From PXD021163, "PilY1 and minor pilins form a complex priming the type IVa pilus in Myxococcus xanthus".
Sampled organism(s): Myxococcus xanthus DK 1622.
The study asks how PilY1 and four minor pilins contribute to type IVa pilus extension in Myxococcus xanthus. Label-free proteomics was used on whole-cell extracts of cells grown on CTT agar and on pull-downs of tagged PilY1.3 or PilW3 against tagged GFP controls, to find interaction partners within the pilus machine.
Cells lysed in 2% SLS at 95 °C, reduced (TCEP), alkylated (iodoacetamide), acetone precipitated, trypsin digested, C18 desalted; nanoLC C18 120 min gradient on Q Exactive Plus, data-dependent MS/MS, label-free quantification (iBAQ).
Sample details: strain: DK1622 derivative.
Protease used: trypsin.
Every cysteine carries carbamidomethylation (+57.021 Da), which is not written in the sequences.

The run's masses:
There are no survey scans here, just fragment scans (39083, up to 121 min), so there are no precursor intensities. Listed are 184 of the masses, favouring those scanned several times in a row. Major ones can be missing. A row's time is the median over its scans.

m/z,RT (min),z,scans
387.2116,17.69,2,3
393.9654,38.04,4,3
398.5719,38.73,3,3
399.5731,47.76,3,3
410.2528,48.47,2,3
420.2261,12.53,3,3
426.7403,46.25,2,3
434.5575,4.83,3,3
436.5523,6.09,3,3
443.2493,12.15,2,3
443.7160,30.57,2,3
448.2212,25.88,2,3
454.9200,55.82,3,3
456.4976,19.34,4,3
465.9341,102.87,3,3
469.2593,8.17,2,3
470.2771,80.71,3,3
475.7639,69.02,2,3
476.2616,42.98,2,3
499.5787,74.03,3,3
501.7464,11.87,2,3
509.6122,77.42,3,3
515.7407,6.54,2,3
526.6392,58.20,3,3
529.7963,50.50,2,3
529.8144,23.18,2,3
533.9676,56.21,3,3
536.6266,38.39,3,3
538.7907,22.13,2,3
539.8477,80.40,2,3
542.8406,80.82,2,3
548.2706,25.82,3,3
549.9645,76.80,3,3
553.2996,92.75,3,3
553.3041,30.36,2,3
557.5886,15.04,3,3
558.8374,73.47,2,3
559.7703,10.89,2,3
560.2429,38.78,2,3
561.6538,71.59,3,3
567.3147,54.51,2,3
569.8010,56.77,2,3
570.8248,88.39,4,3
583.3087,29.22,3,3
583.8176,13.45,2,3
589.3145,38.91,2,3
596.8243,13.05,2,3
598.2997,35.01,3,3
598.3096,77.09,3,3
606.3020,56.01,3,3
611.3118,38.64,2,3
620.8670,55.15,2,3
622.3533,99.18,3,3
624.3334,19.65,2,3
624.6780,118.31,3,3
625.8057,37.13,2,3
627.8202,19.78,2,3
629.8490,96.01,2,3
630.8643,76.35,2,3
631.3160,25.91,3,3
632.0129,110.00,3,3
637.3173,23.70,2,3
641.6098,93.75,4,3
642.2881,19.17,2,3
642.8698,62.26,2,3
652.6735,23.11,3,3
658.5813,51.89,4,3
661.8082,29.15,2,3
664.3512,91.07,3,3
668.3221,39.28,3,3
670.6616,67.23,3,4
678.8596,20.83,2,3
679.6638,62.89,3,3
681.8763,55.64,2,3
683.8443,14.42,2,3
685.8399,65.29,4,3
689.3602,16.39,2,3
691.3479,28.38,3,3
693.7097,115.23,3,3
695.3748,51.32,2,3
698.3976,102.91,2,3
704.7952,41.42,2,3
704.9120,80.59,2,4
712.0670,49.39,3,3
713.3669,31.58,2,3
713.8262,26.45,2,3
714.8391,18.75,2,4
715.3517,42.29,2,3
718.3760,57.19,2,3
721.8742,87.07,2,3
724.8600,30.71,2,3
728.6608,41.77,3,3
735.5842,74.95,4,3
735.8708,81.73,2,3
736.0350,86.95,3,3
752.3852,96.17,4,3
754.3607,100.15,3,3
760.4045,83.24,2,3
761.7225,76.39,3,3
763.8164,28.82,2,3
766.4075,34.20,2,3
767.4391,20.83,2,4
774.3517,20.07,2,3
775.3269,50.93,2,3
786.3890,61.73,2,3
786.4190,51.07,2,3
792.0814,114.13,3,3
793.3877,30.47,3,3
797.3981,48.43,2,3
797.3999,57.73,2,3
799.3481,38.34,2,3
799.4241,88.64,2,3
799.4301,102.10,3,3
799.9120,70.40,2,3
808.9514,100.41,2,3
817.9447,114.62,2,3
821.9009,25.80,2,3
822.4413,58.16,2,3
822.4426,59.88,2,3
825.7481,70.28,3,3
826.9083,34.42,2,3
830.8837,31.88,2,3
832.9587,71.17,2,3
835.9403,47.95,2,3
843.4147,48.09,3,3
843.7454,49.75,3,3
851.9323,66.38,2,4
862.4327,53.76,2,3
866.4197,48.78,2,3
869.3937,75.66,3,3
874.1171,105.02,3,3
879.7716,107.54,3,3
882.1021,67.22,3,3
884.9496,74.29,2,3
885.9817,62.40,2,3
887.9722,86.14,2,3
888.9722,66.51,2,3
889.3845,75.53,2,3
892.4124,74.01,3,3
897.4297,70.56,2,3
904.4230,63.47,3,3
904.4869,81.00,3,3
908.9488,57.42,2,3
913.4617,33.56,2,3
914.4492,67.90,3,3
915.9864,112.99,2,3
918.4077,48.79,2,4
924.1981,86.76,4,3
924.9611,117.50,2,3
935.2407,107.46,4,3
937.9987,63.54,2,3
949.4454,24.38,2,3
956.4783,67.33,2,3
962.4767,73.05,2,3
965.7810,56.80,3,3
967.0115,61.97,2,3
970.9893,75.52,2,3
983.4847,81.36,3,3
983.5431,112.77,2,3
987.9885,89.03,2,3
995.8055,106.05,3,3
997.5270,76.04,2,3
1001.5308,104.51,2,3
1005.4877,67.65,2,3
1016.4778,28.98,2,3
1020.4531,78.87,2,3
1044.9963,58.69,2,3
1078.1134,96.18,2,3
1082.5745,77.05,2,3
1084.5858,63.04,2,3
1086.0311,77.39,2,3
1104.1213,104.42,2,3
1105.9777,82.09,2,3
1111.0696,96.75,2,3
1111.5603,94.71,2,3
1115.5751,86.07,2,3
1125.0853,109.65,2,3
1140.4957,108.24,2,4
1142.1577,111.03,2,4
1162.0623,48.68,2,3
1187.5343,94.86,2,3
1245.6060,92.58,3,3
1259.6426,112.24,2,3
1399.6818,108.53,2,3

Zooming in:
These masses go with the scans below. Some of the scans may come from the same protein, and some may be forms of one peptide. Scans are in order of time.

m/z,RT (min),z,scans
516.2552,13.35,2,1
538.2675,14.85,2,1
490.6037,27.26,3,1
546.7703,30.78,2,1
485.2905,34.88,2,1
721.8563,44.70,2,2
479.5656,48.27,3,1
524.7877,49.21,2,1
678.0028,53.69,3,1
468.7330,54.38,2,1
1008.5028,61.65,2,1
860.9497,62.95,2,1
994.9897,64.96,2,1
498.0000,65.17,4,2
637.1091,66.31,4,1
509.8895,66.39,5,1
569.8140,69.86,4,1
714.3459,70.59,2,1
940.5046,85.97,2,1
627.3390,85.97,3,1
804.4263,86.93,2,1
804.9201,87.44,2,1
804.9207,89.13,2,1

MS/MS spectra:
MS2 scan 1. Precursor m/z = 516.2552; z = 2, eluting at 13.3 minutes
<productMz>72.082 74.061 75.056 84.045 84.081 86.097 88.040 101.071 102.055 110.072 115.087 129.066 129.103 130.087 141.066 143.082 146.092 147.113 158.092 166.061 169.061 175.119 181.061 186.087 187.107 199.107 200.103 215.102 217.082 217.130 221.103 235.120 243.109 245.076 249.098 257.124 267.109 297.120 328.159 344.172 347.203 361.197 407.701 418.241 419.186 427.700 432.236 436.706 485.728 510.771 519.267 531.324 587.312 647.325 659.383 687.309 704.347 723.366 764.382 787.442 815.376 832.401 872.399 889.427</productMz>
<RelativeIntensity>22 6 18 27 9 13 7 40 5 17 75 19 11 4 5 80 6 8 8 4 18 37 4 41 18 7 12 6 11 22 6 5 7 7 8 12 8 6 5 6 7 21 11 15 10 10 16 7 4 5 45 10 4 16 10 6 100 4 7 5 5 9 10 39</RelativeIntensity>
Leading candidate: AAGQGQSAWR
Confidence: very strong, 99%
Protein: Chaperone protein HtpG (htpG, Q1CZI7)
Ion assignments:
84.05: Imm-Q-17
101.07: Imm-Q
115.09: a2
129.07: int(AG)
143.08: b2
158.09: y1-17
175.12: y1
186.09: int(GQ)
200.10: b3
243.11: int(GQG)
257.12: int(AGQ)
328.16: b4
344.17: y2-17
361.20: y2
407.70: y7-18^2+
432.24: y3
436.71: y8-17^2+
519.27: y4
647.33: y5
704.35: y6
815.38: y7-17
832.40: y7
872.40: y8-17
889.43: y8

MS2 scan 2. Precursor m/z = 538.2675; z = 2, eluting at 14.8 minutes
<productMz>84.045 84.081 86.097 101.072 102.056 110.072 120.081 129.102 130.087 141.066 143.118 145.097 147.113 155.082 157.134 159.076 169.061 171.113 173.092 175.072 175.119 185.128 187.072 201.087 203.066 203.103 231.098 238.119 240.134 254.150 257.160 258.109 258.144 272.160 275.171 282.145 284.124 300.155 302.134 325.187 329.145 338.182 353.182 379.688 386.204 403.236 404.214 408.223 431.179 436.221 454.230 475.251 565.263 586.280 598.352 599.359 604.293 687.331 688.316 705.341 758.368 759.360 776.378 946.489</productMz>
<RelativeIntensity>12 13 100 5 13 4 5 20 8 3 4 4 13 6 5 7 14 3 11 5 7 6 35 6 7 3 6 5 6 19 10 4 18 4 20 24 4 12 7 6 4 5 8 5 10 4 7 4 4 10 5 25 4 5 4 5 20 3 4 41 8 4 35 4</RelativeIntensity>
Leading candidate: EGLATEAEQK
Confidence: very strong, 99%
Protein: Chaperone protein HtpG (htpG, Q1CZI7)
Ion assignments:
84.05: Imm-E-18
84.08: Imm-K-17
86.10: Imm-L/I
101.07: Imm-Q
102.06: a1
129.10: y1-18
130.09: y1-17
143.12: int(GL-28)
145.10: int(AT-28)
147.11: y1
155.08: int(AT-18)
157.13: int(LA-28)
159.08: a2
169.06: b2-18
171.11: int(GL)
173.09: int(AT)
185.13: int(LA)
187.07: b2
201.09: int(EA)
203.10: int(TE-28)
231.10: int(TE)
257.16: y2-18
258.11: int(EQ)
258.14: y2-17
272.16: a3
275.17: y2
282.15: b3-18
284.12: int(ATE-18)
300.16: b3
302.13: int(ATE)
329.15: int(AEQ)
353.18: b4-18
379.69: y7-18^2+
386.20: y3-18
404.21: y3
431.18: int(TEAE)
454.23: b5-18
475.25: y4
586.28: y5-18
604.29: y5
687.33: y6-18
688.32: y6-17
705.34: y6
758.37: y7-18
776.38: y7
946.49: y9

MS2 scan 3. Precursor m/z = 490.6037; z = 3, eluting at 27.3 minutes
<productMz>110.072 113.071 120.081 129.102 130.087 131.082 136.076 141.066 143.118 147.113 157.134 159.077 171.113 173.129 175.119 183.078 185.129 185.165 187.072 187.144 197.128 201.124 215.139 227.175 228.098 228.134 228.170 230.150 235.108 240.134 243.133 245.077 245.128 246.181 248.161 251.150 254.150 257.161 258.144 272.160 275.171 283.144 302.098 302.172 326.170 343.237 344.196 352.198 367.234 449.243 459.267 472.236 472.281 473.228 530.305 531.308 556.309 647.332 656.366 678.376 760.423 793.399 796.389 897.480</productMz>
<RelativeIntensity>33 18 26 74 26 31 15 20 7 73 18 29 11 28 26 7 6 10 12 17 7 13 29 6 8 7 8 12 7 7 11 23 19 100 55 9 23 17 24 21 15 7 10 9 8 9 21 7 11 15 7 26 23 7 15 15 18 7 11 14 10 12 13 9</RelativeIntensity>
Leading candidate: GTSITLHLKEDQK
Confidence: very strong, 99%
Protein: Chaperone protein HtpG (htpG, Q1CZI7)
Ion assignments:
110.07: Imm-H
129.10: y1-18
130.09: y1-17
131.08: a2
141.07: b2-18
147.11: y1
159.08: b2
228.10: b3-18
257.16: y2-18
258.14: y2-17
275.17: y2
302.17: int(TSI)
352.20: int(TLH)
449.24: y7^2+
556.31: y9^2+
647.33: y5
656.37: y11^2+
760.42: y6
897.48: y7

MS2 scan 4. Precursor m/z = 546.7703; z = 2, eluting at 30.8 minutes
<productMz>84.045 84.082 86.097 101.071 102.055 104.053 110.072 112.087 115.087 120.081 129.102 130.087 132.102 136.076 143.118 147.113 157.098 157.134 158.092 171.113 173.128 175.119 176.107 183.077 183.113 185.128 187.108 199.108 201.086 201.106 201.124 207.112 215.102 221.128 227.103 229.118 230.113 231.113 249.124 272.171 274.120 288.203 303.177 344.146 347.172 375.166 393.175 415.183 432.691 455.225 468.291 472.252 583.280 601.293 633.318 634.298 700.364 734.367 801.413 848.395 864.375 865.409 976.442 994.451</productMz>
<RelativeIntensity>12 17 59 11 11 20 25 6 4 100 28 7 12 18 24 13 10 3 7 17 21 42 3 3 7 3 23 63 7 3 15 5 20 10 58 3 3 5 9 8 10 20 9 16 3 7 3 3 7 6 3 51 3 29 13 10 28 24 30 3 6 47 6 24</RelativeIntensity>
Leading candidate: GSFTVEPAER
Confidence: very strong, 99%
Protein: Chaperone protein HtpG (htpG, Q1CZI7)
Ion assignments:
84.05: Imm-E-18
102.06: Imm-E
112.09: Imm-R-17
120.08: Imm-F
158.09: y1-17
175.12: y1
274.12: b3-18
375.17: b4-18
393.18: b4
455.23: y4-17
472.25: y4
583.28: y5-18
601.29: y5
700.36: y6
801.41: y7

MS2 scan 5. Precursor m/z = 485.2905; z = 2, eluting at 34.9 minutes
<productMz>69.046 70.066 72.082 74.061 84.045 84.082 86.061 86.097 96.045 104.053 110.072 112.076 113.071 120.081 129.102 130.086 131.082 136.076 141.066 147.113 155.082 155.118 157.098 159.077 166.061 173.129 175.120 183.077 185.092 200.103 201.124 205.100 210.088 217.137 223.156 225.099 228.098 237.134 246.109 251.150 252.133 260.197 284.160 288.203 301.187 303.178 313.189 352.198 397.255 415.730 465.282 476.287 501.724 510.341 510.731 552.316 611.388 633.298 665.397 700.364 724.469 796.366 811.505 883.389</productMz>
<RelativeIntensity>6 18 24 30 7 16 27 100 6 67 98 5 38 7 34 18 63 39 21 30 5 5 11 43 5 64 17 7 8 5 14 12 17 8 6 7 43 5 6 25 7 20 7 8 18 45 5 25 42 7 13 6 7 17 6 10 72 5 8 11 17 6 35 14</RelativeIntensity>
Against scan 3, the neutral mass is about 500.22 Da lighter. Shared peaks include that scan's b2 and y1. Shifted by that mass: that scan's y6 to 260.20 (y2 here), y7 to 397.26 (y3 here).
Leading candidate: GTSITLHLK
Confidence: very strong, 99%
Protein: Chaperone protein HtpG (htpG, Q1CZI7)
Ion assignments:
74.06: Imm-T
84.08: Imm-K-17
86.10: Imm-L/I
110.07: Imm-H
129.10: y1-18
130.09: y1-17
131.08: a2
141.07: b2-18
147.11: y1
159.08: b2
173.13: int(SI-28)
201.12: int(SI)
223.16: int(LH-28)
228.10: b3-18
246.11: b3
251.15: int(LH)
260.20: y2
352.20: int(TLH)
397.26: y3
465.28: int(ITLH)
476.29: precursor-18^2+
510.34: y4
611.39: y5
724.47: y6
811.51: y7

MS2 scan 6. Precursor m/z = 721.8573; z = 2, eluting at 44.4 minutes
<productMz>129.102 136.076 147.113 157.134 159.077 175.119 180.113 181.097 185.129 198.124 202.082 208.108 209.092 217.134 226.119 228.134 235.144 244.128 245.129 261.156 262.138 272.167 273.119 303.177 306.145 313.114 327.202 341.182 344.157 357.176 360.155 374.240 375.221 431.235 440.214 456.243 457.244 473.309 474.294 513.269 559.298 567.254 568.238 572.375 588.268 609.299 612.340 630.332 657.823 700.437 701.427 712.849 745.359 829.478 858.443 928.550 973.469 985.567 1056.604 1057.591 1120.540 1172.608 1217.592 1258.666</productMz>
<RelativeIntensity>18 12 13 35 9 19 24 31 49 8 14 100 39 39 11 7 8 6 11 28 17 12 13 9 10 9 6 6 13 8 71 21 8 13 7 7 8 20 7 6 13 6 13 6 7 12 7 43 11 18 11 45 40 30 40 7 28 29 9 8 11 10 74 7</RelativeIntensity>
Leading candidate: QPPFDLDAQQQR
Confidence: very strong, 99%
Protein: Chaperone protein HtpG (htpG, Q1CZI7)
Ion assignments:
175.12: y1
198.12: a2
208.11: b2-18
209.09: b2-17
217.13: int(PF-28)
226.12: b2
245.13: int(PF)
303.18: y2
306.15: b3-17
360.16: int(PFD)
431.24: y3
559.30: y4
567.25: b5-18
568.24: b5-17
588.27: int(PFDLD)
609.30: y10^2+
630.33: y5
657.82: y11^2+
712.85: precursor-18^2+
745.36: y6
858.44: y7
973.47: y8
1120.54: y9
1217.59: y10

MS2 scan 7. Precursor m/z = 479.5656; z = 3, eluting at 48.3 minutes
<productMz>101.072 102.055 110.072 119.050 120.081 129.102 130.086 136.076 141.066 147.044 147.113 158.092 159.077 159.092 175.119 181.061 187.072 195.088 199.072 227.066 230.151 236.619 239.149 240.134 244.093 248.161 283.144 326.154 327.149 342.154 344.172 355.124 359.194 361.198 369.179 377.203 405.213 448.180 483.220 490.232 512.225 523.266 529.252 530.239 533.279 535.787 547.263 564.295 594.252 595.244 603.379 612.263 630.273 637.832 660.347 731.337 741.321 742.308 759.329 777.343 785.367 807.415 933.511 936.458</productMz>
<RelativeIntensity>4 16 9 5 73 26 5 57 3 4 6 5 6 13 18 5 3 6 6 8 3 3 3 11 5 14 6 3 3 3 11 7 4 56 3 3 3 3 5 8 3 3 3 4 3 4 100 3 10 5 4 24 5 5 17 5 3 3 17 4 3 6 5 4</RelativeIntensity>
Leading candidate: EDQKEFLGEWR
Confidence: very strong, 99%
Protein: Chaperone protein HtpG (htpG, Q1CZI7)
Ion assignments:
101.07: Imm-Q
102.06: a1
120.08: Imm-F
158.09: y1-17
159.08: int(GE-28)
159.09: Imm-W
175.12: y1
187.07: int(GE)
227.07: b2-18
236.62: y3-18^2+
244.09: int(DQ)
344.17: y2-17
355.12: b3-18
361.20: y2
405.21: int(KEF)
483.22: b4-18
529.25: y4-18
530.24: y4-17
547.26: y4
612.26: b5-18
630.27: b5
660.35: y5
759.33: b6-18
777.34: b6
807.42: y6
936.46: y7

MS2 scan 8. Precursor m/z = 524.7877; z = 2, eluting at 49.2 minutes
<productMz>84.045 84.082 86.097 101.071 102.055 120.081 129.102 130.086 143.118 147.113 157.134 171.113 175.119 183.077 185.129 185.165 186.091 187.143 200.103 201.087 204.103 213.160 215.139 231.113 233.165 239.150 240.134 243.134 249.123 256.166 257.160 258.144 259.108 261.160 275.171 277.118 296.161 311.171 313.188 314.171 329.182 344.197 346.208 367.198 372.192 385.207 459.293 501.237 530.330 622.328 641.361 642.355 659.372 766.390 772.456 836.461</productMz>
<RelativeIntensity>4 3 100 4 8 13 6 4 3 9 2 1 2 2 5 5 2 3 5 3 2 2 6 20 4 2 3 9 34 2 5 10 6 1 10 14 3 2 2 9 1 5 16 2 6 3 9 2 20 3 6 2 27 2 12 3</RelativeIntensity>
Leading candidate: EFIEALAQK
Confidence: very strong, 99%
Protein: Chaperone protein HtpG (htpG, Q1CZI7)
Ion assignments:
84.05: Imm-E-18
84.08: Imm-K-17
86.10: Imm-L/I
101.07: Imm-Q
102.06: a1
120.08: Imm-F
129.10: y1-18
130.09: y1-17
147.11: y1
157.13: int(AL-28)
183.08: int(EA-18)
185.13: int(AL)
200.10: int(AQ)
201.09: int(EA)
215.14: int(IE-28)
233.17: int(FI-28)
243.13: int(IE)
249.12: a2
256.17: int(ALA)
257.16: y2-18
258.14: y2-17
259.11: b2-18
261.16: int(FI)
275.17: y2
277.12: b2
296.16: int(IEA-18)
313.19: int(LAQ)
314.17: int(IEA)
329.18: y3-17
346.21: y3
372.19: b3-18
385.21: int(EALA)
459.29: y4
501.24: b4-18
530.33: y5
641.36: y6-18
659.37: y6
772.46: y7

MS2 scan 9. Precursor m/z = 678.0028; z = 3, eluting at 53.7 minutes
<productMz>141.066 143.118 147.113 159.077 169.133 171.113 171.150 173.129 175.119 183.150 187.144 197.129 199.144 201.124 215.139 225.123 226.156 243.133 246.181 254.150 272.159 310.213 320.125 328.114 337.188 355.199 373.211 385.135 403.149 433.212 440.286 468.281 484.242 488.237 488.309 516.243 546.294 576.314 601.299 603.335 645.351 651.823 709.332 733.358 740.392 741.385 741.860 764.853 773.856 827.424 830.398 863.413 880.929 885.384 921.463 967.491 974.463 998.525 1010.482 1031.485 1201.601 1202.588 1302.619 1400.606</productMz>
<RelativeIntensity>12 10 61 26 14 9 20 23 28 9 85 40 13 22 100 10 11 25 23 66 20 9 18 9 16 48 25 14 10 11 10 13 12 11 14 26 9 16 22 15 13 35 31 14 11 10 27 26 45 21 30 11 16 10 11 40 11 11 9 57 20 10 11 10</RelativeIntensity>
Leading candidate: GTLTIEDTGIGM[Oxidation]SHDELVK
Confidence: very strong, 99%
Protein: Chaperone protein HtpG (htpG, Q1CZI7)
Ion assignments:
141.07: b2-18
143.12: int(GI-28)
147.11: y1
159.08: b2
171.11: int(GI)
187.14: int(TL-28)
197.13: int(TL-18)
215.14: int(TL)
225.12: int(IE-18)
243.13: int(IE)
246.18: y2
254.15: b3-18
272.16: b3
355.20: b4-18
373.21: b4
403.15: int(EDTG)
468.28: b5-18
488.31: y4
516.24: y9^2+
601.30: y11^2+
603.34: y5
651.82: y12^2+
709.33: y13^2+
740.39: y6
741.86: y14-64^2+
764.85: y14-18^2+
773.86: y14^2+
827.42: y7
830.40: y15^2+
880.93: y16^2+
967.49: y9-64
974.46: y8
1031.49: y9
1201.60: y11
1302.62: y12

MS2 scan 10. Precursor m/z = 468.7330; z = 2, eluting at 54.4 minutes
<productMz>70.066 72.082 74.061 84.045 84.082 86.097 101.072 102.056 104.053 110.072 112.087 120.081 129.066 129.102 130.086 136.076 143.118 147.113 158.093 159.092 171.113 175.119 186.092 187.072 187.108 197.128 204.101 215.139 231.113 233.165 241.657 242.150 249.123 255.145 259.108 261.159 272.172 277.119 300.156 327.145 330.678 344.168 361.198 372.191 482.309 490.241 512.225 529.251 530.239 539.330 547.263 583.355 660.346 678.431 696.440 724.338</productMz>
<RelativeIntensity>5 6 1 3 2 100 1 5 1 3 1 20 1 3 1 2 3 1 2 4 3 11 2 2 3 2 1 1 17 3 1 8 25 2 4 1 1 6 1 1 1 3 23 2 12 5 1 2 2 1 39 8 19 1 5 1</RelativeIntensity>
Relative to scan 7, this peptide measures about 500.22 Da lighter. Shared peaks include that scan's y1, y2, y4 and y5. Moved by the same mass: that scan's b6 to 277.12 (b2 here).
Leading candidate: EFLGEWR
Confidence: very strong, 99%
Protein: Chaperone protein HtpG (htpG, Q1CZI7)
Ion assignments:
84.05: Imm-E-18
86.10: Imm-L/I
102.06: a1
112.09: Imm-R-17
120.08: Imm-F
143.12: int(LG-28)
158.09: y1-17
159.09: Imm-W
171.11: int(LG)
175.12: y1
187.07: int(GE)
233.17: int(FL-28)
249.12: a2
259.11: b2-18
261.16: int(FL)
277.12: b2
300.16: int(LGE)
330.68: y5^2+
344.17: y2-17
361.20: y2
372.19: b3-18
490.24: y3
529.25: y4-18
530.24: y4-17
547.26: y4
660.35: y5
Likely co-fragmented peptide: AGLLTPLPR, 2+, precursor 469.30. Ions: b2 129.07, b3 242.15, y2 272.17, y4 482.31, y5 583.36, y6 696.44

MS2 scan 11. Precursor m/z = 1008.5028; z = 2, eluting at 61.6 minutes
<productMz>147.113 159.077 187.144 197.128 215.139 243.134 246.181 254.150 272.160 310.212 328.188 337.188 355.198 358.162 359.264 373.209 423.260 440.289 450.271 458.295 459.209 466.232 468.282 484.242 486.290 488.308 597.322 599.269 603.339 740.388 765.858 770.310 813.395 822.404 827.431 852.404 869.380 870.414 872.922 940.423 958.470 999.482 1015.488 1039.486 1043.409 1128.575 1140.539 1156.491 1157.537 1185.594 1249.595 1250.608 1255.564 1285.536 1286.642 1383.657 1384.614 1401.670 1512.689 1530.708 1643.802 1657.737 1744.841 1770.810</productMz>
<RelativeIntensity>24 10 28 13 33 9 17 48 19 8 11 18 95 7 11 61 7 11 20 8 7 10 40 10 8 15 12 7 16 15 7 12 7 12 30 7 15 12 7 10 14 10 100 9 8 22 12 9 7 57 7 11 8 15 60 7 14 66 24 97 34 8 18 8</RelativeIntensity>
Relative to scan 9, this peptide measures about 16.00 Da lighter. Shared peaks include that scan's b3, b4, y1, y2, y4, y5, y6 and y7. Moved by the same mass, divided by the ion's charge: that scan's y8 to 958.47, y9 to 1015.49, y11 to 1185.59, y12 to 1286.64, y14^2+ to 765.86.
Leading candidate: GTLTIEDTGIGMSHDELVK
Confidence: very strong, 99%
Protein: Chaperone protein HtpG (htpG, Q1CZI7)
Ion assignments:
147.11: y1
159.08: b2
187.14: int(TL-28)
197.13: int(TL-18)
215.14: int(TL)
243.13: int(IE)
246.18: y2
254.15: b3-18
272.16: b3
355.20: b4-18
358.16: int(IED)
359.26: y3
373.21: b4
458.30: a5
459.21: int(TIED)
468.28: b5-18
486.29: b5
488.31: y4
597.32: b6-18
603.34: y5
740.39: y6
765.86: y14^2+
813.40: b8-18
822.40: y15^2+
827.43: y7
870.41: b9-18
872.92: y16^2+
958.47: y8
1015.49: y9
1128.58: y10
1185.59: y11
1286.64: y12
1383.66: y13-18
1401.67: y13
1512.69: y14-18
1530.71: y14
1643.80: y15
1657.74: b16
1744.84: y16
1770.81: b17

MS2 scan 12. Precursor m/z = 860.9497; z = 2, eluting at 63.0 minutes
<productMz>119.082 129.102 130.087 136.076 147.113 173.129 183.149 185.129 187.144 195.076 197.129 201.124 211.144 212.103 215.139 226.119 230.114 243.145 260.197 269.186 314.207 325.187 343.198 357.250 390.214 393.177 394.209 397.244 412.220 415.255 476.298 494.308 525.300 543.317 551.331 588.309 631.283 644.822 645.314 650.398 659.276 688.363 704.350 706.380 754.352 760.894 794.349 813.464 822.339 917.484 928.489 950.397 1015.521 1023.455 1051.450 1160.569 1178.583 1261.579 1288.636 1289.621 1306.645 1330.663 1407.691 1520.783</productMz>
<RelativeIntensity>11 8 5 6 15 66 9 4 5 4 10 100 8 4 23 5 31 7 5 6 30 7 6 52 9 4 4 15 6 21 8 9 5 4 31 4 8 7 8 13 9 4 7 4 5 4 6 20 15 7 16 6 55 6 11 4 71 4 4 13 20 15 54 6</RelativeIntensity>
Leading candidate: SLITQYSDYVGHPIK
Confidence: very strong, 99%
Protein: Chaperone protein HtpG (htpG, Q1CZI7)
Ion assignments:
129.10: y1-18
130.09: y1-17
136.08: Imm-Y
147.11: y1
173.13: a2
183.15: int(PI-28)
187.14: int(IT-28)
197.13: int(IT-18)
201.12: b2
211.14: int(PI)
212.10: int(TQ-18)
215.14: int(IT)
230.11: int(TQ)
260.20: y2
314.21: b3
325.19: int(ITQ-18)
343.20: int(ITQ)
357.25: y3
393.18: int(TQY)
397.24: b4-18
415.26: b4
476.30: y4-18
494.31: y4
525.30: b5-18
543.32: b5
551.33: y5
644.82: y11-18^2+
645.31: y11-17^2+
650.40: y6
688.36: b6-18
704.35: y12^2+
706.38: b6
760.89: y13^2+
813.46: y7
928.49: y8
1015.52: y9
1160.57: y10-18
1178.58: y10
1288.64: y11-18
1289.62: y11-17
1306.65: y11
1407.69: y12
1520.78: y13

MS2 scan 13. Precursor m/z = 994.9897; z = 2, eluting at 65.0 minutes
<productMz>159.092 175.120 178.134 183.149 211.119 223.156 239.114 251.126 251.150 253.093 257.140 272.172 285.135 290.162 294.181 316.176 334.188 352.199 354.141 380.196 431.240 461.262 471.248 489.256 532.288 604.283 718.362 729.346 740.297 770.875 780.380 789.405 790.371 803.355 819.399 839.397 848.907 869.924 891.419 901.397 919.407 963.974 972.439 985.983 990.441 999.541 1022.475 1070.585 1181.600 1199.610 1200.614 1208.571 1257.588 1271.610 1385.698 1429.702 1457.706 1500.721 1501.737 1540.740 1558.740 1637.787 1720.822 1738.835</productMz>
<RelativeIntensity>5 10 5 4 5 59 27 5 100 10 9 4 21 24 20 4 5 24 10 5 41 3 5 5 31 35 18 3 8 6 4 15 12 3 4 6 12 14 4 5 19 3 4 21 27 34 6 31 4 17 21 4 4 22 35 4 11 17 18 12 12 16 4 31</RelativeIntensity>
Leading candidate: HLTHDWEAPLAWTHFK
Confidence: very strong, 99%
Protein: Chaperone protein HtpG (htpG, Q1CZI7)
Ion assignments:
159.09: Imm-W
211.12: int(TH-28)
223.16: a2
239.11: int(TH)
251.15: b2
253.09: int(HD)
257.14: int(HF-28)
285.14: int(HF)
294.18: y2
334.19: b3-18
352.20: b3
354.14: int(THD)
431.24: y3
461.26: a4
471.25: b4-18
489.26: b4
532.29: y4
604.28: b5
718.36: y5
729.35: b12^2+
770.88: b13-18^2+
789.41: y6
790.37: b6
819.40: y13^2+
839.40: b14-18^2+
869.92: y14^2+
901.40: b7-18
919.41: b7
972.44: b8-18
985.98: precursor-18^2+
990.44: b8
999.54: y8
1070.59: y9
1181.60: y10-18
1199.61: y10
1200.61: y10 13C
1271.61: b11
1385.70: y11
1429.70: a12
1457.71: b12
1500.72: y12
1540.74: b13-18
1558.74: b13
1637.79: y13
1720.82: y14-18
1738.84: y14

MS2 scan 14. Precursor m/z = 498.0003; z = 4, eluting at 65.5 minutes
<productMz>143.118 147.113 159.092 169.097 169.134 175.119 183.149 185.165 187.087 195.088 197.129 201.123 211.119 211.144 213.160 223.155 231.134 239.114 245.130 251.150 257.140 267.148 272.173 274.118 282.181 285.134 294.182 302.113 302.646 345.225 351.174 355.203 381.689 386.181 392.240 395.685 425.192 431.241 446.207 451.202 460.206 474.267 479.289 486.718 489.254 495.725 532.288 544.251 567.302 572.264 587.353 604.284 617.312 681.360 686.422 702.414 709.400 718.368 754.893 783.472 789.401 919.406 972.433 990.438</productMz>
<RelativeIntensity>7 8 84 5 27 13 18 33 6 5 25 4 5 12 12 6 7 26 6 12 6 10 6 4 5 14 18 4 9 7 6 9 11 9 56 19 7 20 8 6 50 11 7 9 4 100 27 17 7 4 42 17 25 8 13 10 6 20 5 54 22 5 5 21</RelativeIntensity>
Same neutral mass as scan 13, at another charge. The peaks in common include that scan's b5, b7, b8, y2, y3, y4, y5 and y6.
Leading candidate: HLTHDWEAPLAWTHFK
Confidence: very strong, 99%
Protein: Chaperone protein HtpG (htpG, Q1CZI7)
Ion assignments:
147.11: y1
159.09: Imm-W
169.10: int(AP)
183.15: int(PL-28)
211.12: int(TH-28)
211.14: int(PL)
223.16: a2
239.11: int(TH)
245.13: b4^2+
251.15: b2
257.14: int(HF-28)
274.12: int(DW-28)
282.18: int(APL)
285.13: int(HF)
294.18: y2
302.11: int(DW)
302.65: b5^2+
351.17: y5-17^2+
386.18: int(THF)
395.69: b6^2+
425.19: int(WTH)
431.24: y3
451.20: b7-18^2+
460.21: b7^2+
486.72: b8-18^2+
489.25: b4
495.73: b8^2+
532.29: y4
544.25: b9^2+
572.26: int(WTHF)
604.28: b5
718.37: y5
789.40: y6
919.41: b7
972.43: b8-18
990.44: b8

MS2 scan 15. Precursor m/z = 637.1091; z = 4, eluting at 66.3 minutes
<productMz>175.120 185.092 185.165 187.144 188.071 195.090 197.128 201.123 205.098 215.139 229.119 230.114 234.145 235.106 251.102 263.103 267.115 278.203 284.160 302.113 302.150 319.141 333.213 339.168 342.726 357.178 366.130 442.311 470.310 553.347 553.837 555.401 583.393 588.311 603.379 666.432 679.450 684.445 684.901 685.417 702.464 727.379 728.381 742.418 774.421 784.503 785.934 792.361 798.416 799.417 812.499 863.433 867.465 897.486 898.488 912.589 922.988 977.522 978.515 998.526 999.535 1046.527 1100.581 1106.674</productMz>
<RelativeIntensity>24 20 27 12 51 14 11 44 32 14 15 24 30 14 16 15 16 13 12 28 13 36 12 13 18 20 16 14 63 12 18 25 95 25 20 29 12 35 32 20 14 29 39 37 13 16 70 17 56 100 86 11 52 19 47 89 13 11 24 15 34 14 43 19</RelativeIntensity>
Leading candidate: LRSLITQYSDYVGHPIKLQVSK
Confidence: very strong, 99%
Protein: Chaperone protein HtpG (htpG, Q1CZI7)
Ion assignments:
187.14: int(IT-28)
195.09: int(GH)
197.13: int(IT-18)
201.12: int(SL)
215.14: int(IT)
230.11: int(TQ)
234.15: y2
251.10: int(YS)
333.21: y3
342.73: b6^2+
366.13: int(YSD)
442.31: a4
470.31: b4
553.84: y10^2+
555.40: a5
583.39: b5
603.38: y11^2+
666.43: b6-18
679.45: int(PIKLQV)
684.45: b6
684.90: y12^2+
685.42: y6-17
702.46: y6
742.42: y13^2+
784.50: a7
785.93: y14^2+
812.50: b7
867.47: y15^2+
912.59: y8
922.99: y16-17^2+
977.52: b17-18^2+
1106.67: y10
Likely co-fragmented peptide: TATTVAYEIFR, 2+, precursor 636.34. Ions: y1 175.12, y5 727.38, y6 798.42, y7 897.49, y8 998.53

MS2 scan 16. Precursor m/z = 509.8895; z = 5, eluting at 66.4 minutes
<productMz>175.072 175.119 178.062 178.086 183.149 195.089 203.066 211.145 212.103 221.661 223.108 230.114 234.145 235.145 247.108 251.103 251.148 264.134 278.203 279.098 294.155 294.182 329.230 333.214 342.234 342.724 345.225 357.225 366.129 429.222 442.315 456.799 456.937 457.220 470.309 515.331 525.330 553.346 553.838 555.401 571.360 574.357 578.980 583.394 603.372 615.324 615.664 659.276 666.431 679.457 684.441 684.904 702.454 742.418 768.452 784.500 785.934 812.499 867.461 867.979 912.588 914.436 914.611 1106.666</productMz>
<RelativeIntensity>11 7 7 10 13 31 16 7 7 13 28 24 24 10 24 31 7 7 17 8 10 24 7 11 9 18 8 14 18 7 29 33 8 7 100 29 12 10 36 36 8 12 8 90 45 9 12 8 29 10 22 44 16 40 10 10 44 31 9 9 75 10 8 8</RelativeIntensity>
Same neutral mass as scan 15, in a different charge state and at about the same time. Recurring here: scan 15's y8, y10, y10^2+, y11^2+, y12^2+, y13^2+, y14^2+ and y15^2+.
Leading candidate: LRSLITQYSDYVGHPIKLQVSK
Confidence: very strong, 99%
Protein: Chaperone protein HtpG (htpG, Q1CZI7)
Ion assignments:
175.07: int(SD-28)
183.15: int(PI-28)
195.09: int(GH)
203.07: int(SD)
211.15: int(PI)
212.10: int(TQ-18)
223.11: int(YS-28)
230.11: int(TQ)
234.15: y2
251.10: int(YS)
279.10: int(DY)
294.16: int(VGH)
329.23: a3
333.21: y3
342.72: b6^2+
357.23: b3
366.13: int(YSD)
442.32: a4
456.80: y8^2+
456.94: y12^3+
457.22: int(YVGH)
470.31: b4
525.33: y9^2+
553.84: y10^2+
555.40: a5
574.36: y5
583.39: b5
603.37: y11^2+
615.32: b16^3+
666.43: b6-18
684.44: b6
684.90: y12^2+
702.45: y6
742.42: y13^2+
784.50: a7
785.93: y14^2+
812.50: b7
867.46: y15^2+
912.59: y8
1106.67: y10

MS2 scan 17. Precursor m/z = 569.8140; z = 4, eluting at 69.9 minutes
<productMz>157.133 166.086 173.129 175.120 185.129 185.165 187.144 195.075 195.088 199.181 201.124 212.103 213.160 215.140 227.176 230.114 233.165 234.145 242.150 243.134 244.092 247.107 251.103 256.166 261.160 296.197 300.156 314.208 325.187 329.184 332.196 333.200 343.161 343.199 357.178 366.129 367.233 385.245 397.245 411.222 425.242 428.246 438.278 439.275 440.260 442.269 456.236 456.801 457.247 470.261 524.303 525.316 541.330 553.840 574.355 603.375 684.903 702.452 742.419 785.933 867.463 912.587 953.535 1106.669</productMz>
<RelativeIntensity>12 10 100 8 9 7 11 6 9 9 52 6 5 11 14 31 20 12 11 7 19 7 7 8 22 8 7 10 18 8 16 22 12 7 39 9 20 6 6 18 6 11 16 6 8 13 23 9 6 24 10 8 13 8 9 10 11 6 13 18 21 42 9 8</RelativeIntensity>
Against scan 15, this peptide measures about 269.18 Da lighter. The peaks in common include scan 15's y8, y10, y10^2+, y11^2+, y12^2+, y13^2+, y14^2+ and y15^2+. Shifted by that mass: scan 15's b4 to 201.12 (b2 here), b5 to 314.21 (b3 here).
Leading candidate: SLITQYSDYVGHPIKLQVSK
Confidence: very strong, 99%
Protein: Chaperone protein HtpG (htpG, Q1CZI7)
Ion assignments:
173.13: a2
201.12: b2
234.15: y2
296.20: b3-18
314.21: b3
325.19: int(ITQ-18)
343.20: int(ITQ)
366.13: int(YSD)
397.25: b4-18
456.80: y8^2+
553.84: y10^2+
574.36: y5
603.38: y11^2+
684.90: y12^2+
702.45: y6
742.42: y13^2+
785.93: y14^2+
867.46: y15^2+
912.59: y8
1106.67: y10

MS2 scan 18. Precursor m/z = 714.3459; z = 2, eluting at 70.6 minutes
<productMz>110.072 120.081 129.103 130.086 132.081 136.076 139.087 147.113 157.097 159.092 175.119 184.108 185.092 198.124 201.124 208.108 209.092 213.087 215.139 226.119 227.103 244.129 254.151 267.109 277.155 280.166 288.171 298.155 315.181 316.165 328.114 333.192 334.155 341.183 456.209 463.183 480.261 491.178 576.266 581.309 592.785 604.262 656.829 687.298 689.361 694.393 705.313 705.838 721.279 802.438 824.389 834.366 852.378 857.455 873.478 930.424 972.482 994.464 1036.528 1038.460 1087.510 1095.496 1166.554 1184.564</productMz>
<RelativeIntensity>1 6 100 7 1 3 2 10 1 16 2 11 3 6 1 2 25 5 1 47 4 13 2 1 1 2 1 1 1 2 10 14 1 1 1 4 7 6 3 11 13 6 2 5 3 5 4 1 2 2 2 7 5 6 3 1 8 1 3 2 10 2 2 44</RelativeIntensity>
Leading candidate: DKPDDYLTFWK
Confidence: very strong, 99%
Protein: Chaperone protein HtpG (htpG, Q1CZI7)
Ion assignments:
120.08: Imm-F
129.10: y1-18
130.09: y1-17
136.08: Imm-Y
147.11: y1
159.09: Imm-W
185.09: int(PD-28)
213.09: int(PD)
215.14: int(LT)
226.12: b2-18
227.10: b2-17
244.13: b2
277.16: int(YL)
315.18: y2-18
316.17: y2-17
328.11: int(PDD)
333.19: y2
334.16: int(FW)
341.18: b3
456.21: b4
480.26: y3
491.18: int(PDDY)
581.31: y4
592.79: y9^2+
604.26: int(PDDYL)
656.83: y10^2+
694.39: y5
705.31: int(PDDYLT)
705.84: precursor-17^2+
857.46: y6
930.42: b8-18
972.48: y7
1087.51: y8
1095.50: b9
1166.55: y9-18
1184.56: y9

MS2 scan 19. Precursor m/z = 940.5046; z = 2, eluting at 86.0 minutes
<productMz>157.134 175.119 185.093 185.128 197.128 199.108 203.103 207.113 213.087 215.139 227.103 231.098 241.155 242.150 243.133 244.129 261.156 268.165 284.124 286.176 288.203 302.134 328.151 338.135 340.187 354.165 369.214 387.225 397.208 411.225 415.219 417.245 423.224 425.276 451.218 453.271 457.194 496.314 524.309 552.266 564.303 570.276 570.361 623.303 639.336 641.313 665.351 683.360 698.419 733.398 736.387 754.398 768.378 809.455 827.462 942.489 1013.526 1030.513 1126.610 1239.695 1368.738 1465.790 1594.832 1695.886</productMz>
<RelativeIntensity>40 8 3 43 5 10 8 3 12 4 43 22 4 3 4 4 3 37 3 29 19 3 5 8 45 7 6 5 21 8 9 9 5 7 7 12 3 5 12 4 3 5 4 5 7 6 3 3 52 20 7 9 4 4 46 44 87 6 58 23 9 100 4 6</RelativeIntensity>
Leading candidate: AITEPELLADEPALELR
Confidence: very strong, 99%
Protein: Chaperone protein HtpG (htpG, Q1CZI7)
Ion assignments:
157.13: a2
175.12: y1
185.13: b2
197.13: int(IT-18)
199.11: int(EP-28)
203.10: int(TE-28)
213.09: int(TE-18)
215.14: int(IT)
227.10: int(EP)
231.10: int(TE)
243.13: int(EL)
268.17: b3-18
286.18: b3
288.20: y2
328.15: int(TEP)
340.19: int(PEL)
387.23: a4
397.21: b4-18
411.23: int(EPAL)
415.22: b4
417.25: y3
453.27: int(PELL)
457.19: int(TEPE)
524.31: int(PELLA)
623.30: b6-18
639.34: int(PELLAD)
641.31: b6
698.42: y6
733.40: y13^2+
736.39: b7-18
754.40: b7
809.46: y7-18
827.46: y7
942.49: y8
1013.53: y9
1126.61: y10
1239.70: y11
1368.74: y12
1465.79: y13
1594.83: y14
1695.89: y15

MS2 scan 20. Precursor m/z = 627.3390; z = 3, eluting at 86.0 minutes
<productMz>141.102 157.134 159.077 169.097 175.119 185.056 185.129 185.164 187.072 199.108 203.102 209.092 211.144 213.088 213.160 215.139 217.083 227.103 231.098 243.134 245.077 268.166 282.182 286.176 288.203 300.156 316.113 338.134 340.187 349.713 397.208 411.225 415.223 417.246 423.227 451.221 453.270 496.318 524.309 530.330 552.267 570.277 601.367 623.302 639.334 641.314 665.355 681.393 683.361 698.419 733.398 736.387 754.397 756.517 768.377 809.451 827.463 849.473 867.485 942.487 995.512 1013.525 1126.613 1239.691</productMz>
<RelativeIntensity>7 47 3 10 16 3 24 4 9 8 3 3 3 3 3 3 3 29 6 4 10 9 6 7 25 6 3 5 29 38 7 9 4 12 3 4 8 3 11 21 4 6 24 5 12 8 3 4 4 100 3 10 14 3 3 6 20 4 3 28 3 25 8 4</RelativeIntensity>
Same neutral mass as scan 19, in a different charge state and at about the same time. The peaks in common include scan 19's y3, y6, y7, y8, y9, y10, y11 and y13^2+.
Leading candidate: AITEPELLADEPALELR
Confidence: very strong, 99%
Protein: Chaperone protein HtpG (htpG, Q1CZI7)
Ion assignments:
141.10: int(PA-28)
157.13: a2
159.08: int(AD-28)
169.10: int(PA)
175.12: y1
185.13: b2
187.07: int(AD)
199.11: int(EP-28)
203.10: int(TE-28)
209.09: int(EP-18)
213.09: int(TE-18)
215.14: int(IT)
217.08: int(DE-28)
227.10: int(EP)
231.10: int(TE)
243.13: int(EL)
245.08: int(DE)
268.17: b3-18
282.18: int(PAL)
286.18: b3
288.20: y2
300.16: int(LAD)
316.11: int(ADE)
340.19: int(PEL)
349.71: y6^2+
397.21: b4-18
411.23: int(EPAL)
415.22: b4
417.25: y3
453.27: int(PELL)
524.31: int(PELLA)
530.33: y4
601.37: y5
623.30: b6-18
639.33: int(PELLAD)
641.31: b6
681.39: y6-17
698.42: y6
733.40: y13^2+
736.39: b7-18
754.40: b7
809.45: y7-18
827.46: y7
849.47: b8-18
867.49: b8
942.49: y8
995.51: y9-18
1013.53: y9
1126.61: y10
1239.69: y11

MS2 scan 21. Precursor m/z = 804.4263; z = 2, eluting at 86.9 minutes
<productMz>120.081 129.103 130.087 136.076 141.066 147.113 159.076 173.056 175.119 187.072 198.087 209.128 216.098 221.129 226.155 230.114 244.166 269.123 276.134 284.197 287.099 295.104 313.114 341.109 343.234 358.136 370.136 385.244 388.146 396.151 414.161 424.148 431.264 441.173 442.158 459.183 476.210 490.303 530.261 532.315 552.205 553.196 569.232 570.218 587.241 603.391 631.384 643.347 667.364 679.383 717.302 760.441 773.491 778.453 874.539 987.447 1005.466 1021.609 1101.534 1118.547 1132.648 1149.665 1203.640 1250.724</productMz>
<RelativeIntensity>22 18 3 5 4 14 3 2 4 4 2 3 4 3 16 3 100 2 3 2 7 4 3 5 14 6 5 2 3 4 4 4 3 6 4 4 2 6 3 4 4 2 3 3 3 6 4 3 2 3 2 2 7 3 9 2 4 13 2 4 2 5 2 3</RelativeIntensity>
Leading candidate: ADGNTQFTGLLFVPK
Confidence: very strong, 99%
Protein: Chaperone protein HtpG (htpG, Q1CZI7)
Ion assignments:
120.08: Imm-F
129.10: y1-18
130.09: y1-17
147.11: y1
159.08: a2
173.06: int(DG)
187.07: b2
216.10: a3
226.16: y2-18
230.11: int(TQ)
244.17: y2
276.13: int(QF)
284.20: int(GLL)
287.10: int(DGN)
341.11: b4-17
343.23: y3
358.14: b4
385.24: int(TGLL)
388.15: int(DGNT)
431.26: int(GLLF)
441.17: b5-18
442.16: b5-17
459.18: b5
490.30: y4
569.23: b6-18
570.22: b6-17
587.24: b6
603.39: y5
773.49: y7
874.54: y8
987.45: b10-18
1005.47: b10
1021.61: y9
1118.55: b11
1132.65: y10-17
1149.67: y10
1250.72: y11

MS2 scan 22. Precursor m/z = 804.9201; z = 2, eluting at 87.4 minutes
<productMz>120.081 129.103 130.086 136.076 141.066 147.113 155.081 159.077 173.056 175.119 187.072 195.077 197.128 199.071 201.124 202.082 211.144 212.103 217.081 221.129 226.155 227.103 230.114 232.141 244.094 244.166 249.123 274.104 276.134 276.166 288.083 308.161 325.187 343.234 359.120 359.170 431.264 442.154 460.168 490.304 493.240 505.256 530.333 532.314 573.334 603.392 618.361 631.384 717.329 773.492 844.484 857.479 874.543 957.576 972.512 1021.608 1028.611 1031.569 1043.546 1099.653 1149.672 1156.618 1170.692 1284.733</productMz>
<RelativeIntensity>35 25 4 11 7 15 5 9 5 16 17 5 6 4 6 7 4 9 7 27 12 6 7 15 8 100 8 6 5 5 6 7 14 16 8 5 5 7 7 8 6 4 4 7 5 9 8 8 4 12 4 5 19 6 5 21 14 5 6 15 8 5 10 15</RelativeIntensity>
Relative to scan 21, this peptide measures about 0.99 Da heavier. The peaks in common include scan 21's y2, y3, y4, y5, y7, y8, y9 and y10. Shifted by that mass: scan 21's b4 to 359.12, b5 to 460.17.
Leading candidate: ADGN[Deamidated]TQFTGLLFVPK
Confidence: very strong, 98%
Protein: Chaperone protein HtpG (htpG, Q1CZI7)
Ion assignments:
120.08: Imm-F
129.10: y1-18
130.09: y1-17
147.11: y1
159.08: a2
173.06: int(DG)
187.07: b2
197.13: int(VP)
199.07: int(N[Deamidated]T-18)
212.10: int(TQ-18)
217.08: int(N[Deamidated]T)
221.13: int(FT-28)
226.16: y2-18
230.11: int(TQ)
244.09: b3
244.17: y2
249.12: int(FT)
274.10: int(GN[Deamidated]T)
276.13: int(QF)
288.08: int(DGN[Deamidated])
343.23: y3
359.12: b4
431.26: int(GLLF)
442.15: b5-18
460.17: b5
490.30: y4
603.39: y5
773.49: y7
874.54: y8
1021.61: y9
1149.67: y10

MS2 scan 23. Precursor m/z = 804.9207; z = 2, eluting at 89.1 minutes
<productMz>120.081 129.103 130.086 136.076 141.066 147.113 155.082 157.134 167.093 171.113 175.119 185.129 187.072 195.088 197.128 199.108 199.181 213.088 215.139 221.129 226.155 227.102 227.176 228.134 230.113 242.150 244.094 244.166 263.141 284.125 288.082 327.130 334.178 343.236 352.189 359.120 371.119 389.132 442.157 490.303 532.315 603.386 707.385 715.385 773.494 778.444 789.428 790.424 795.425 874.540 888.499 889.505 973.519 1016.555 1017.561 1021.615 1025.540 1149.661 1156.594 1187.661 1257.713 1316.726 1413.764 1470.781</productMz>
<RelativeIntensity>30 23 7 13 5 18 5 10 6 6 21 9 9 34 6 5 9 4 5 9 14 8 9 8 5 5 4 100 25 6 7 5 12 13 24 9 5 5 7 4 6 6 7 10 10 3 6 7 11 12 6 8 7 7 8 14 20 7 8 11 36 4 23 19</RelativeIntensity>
The same precursor as scan 22, but 2 min later. Recurring here: scan 22's y2, y3, y4, y5, y7, y8, y9 and y10.
Leading candidate: ADGN[Deamidated]TQFTGLLFVPK
Confidence: very strong, 98%
Protein: Chaperone protein HtpG (htpG, Q1CZI7)
Ion assignments:
120.08: Imm-F
129.10: y1-18
130.09: y1-17
147.11: y1
187.07: b2
226.16: y2-18
244.09: b3
244.17: y2
288.08: int(DGN[Deamidated])
343.24: y3
359.12: b4
389.13: int(DGN[Deamidated]T)
442.16: b5-18
490.30: y4
603.39: y5
773.49: y7
874.54: y8
1021.62: y9
1149.66: y10

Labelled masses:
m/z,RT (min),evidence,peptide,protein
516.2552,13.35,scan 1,AAGQGQSAWR,htpG
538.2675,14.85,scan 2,EGLATEAEQK,htpG
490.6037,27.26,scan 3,GTSITLHLKEDQK,htpG
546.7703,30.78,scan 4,GSFTVEPAER,htpG
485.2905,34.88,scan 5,GTSITLHLK,htpG
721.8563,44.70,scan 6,QPPFDLDAQQQR,htpG
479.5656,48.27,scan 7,EDQKEFLGEWR,htpG
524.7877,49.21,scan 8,EFIEALAQK,htpG
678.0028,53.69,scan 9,GTLTIEDTGIGM[Oxidation]SHDELVK,htpG
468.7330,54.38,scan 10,EFLGEWR,htpG
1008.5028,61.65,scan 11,GTLTIEDTGIGMSHDELVK,htpG
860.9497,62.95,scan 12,SLITQYSDYVGHPIK,htpG
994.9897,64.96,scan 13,HLTHDWEAPLAWTHFK,htpG
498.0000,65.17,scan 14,HLTHDWEAPLAWTHFK,htpG
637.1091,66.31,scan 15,LRSLITQYSDYVGHPIKLQVSK,htpG
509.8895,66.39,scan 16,LRSLITQYSDYVGHPIKLQVSK,htpG
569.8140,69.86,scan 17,SLITQYSDYVGHPIKLQVSK,htpG
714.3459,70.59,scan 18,DKPDDYLTFWK,htpG
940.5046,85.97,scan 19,AITEPELLADEPALELR,htpG
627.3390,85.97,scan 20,AITEPELLADEPALELR,htpG
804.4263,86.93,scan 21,ADGNTQFTGLLFVPK,htpG
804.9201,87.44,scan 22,ADGN[Deamidated]TQFTGLLFVPK,htpG
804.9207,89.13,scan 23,ADGN[Deamidated]TQFTGLLFVPK,htpG

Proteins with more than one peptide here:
- Scans 1, 2, 3, 4, 5, 6, 7, 8, 9, 10, 11, 12, 13, 14, 15, 16, 17, 18, 19, 20, 21, 22 and 23: 17 peptides of Chaperone protein HtpG (htpG, Q1CZI7). These scans cover residues 55-71, 79-97, 109-117, 149-158, 165-174, 178-219, 261-303, 374-384 and 392-401 of its 654 residues.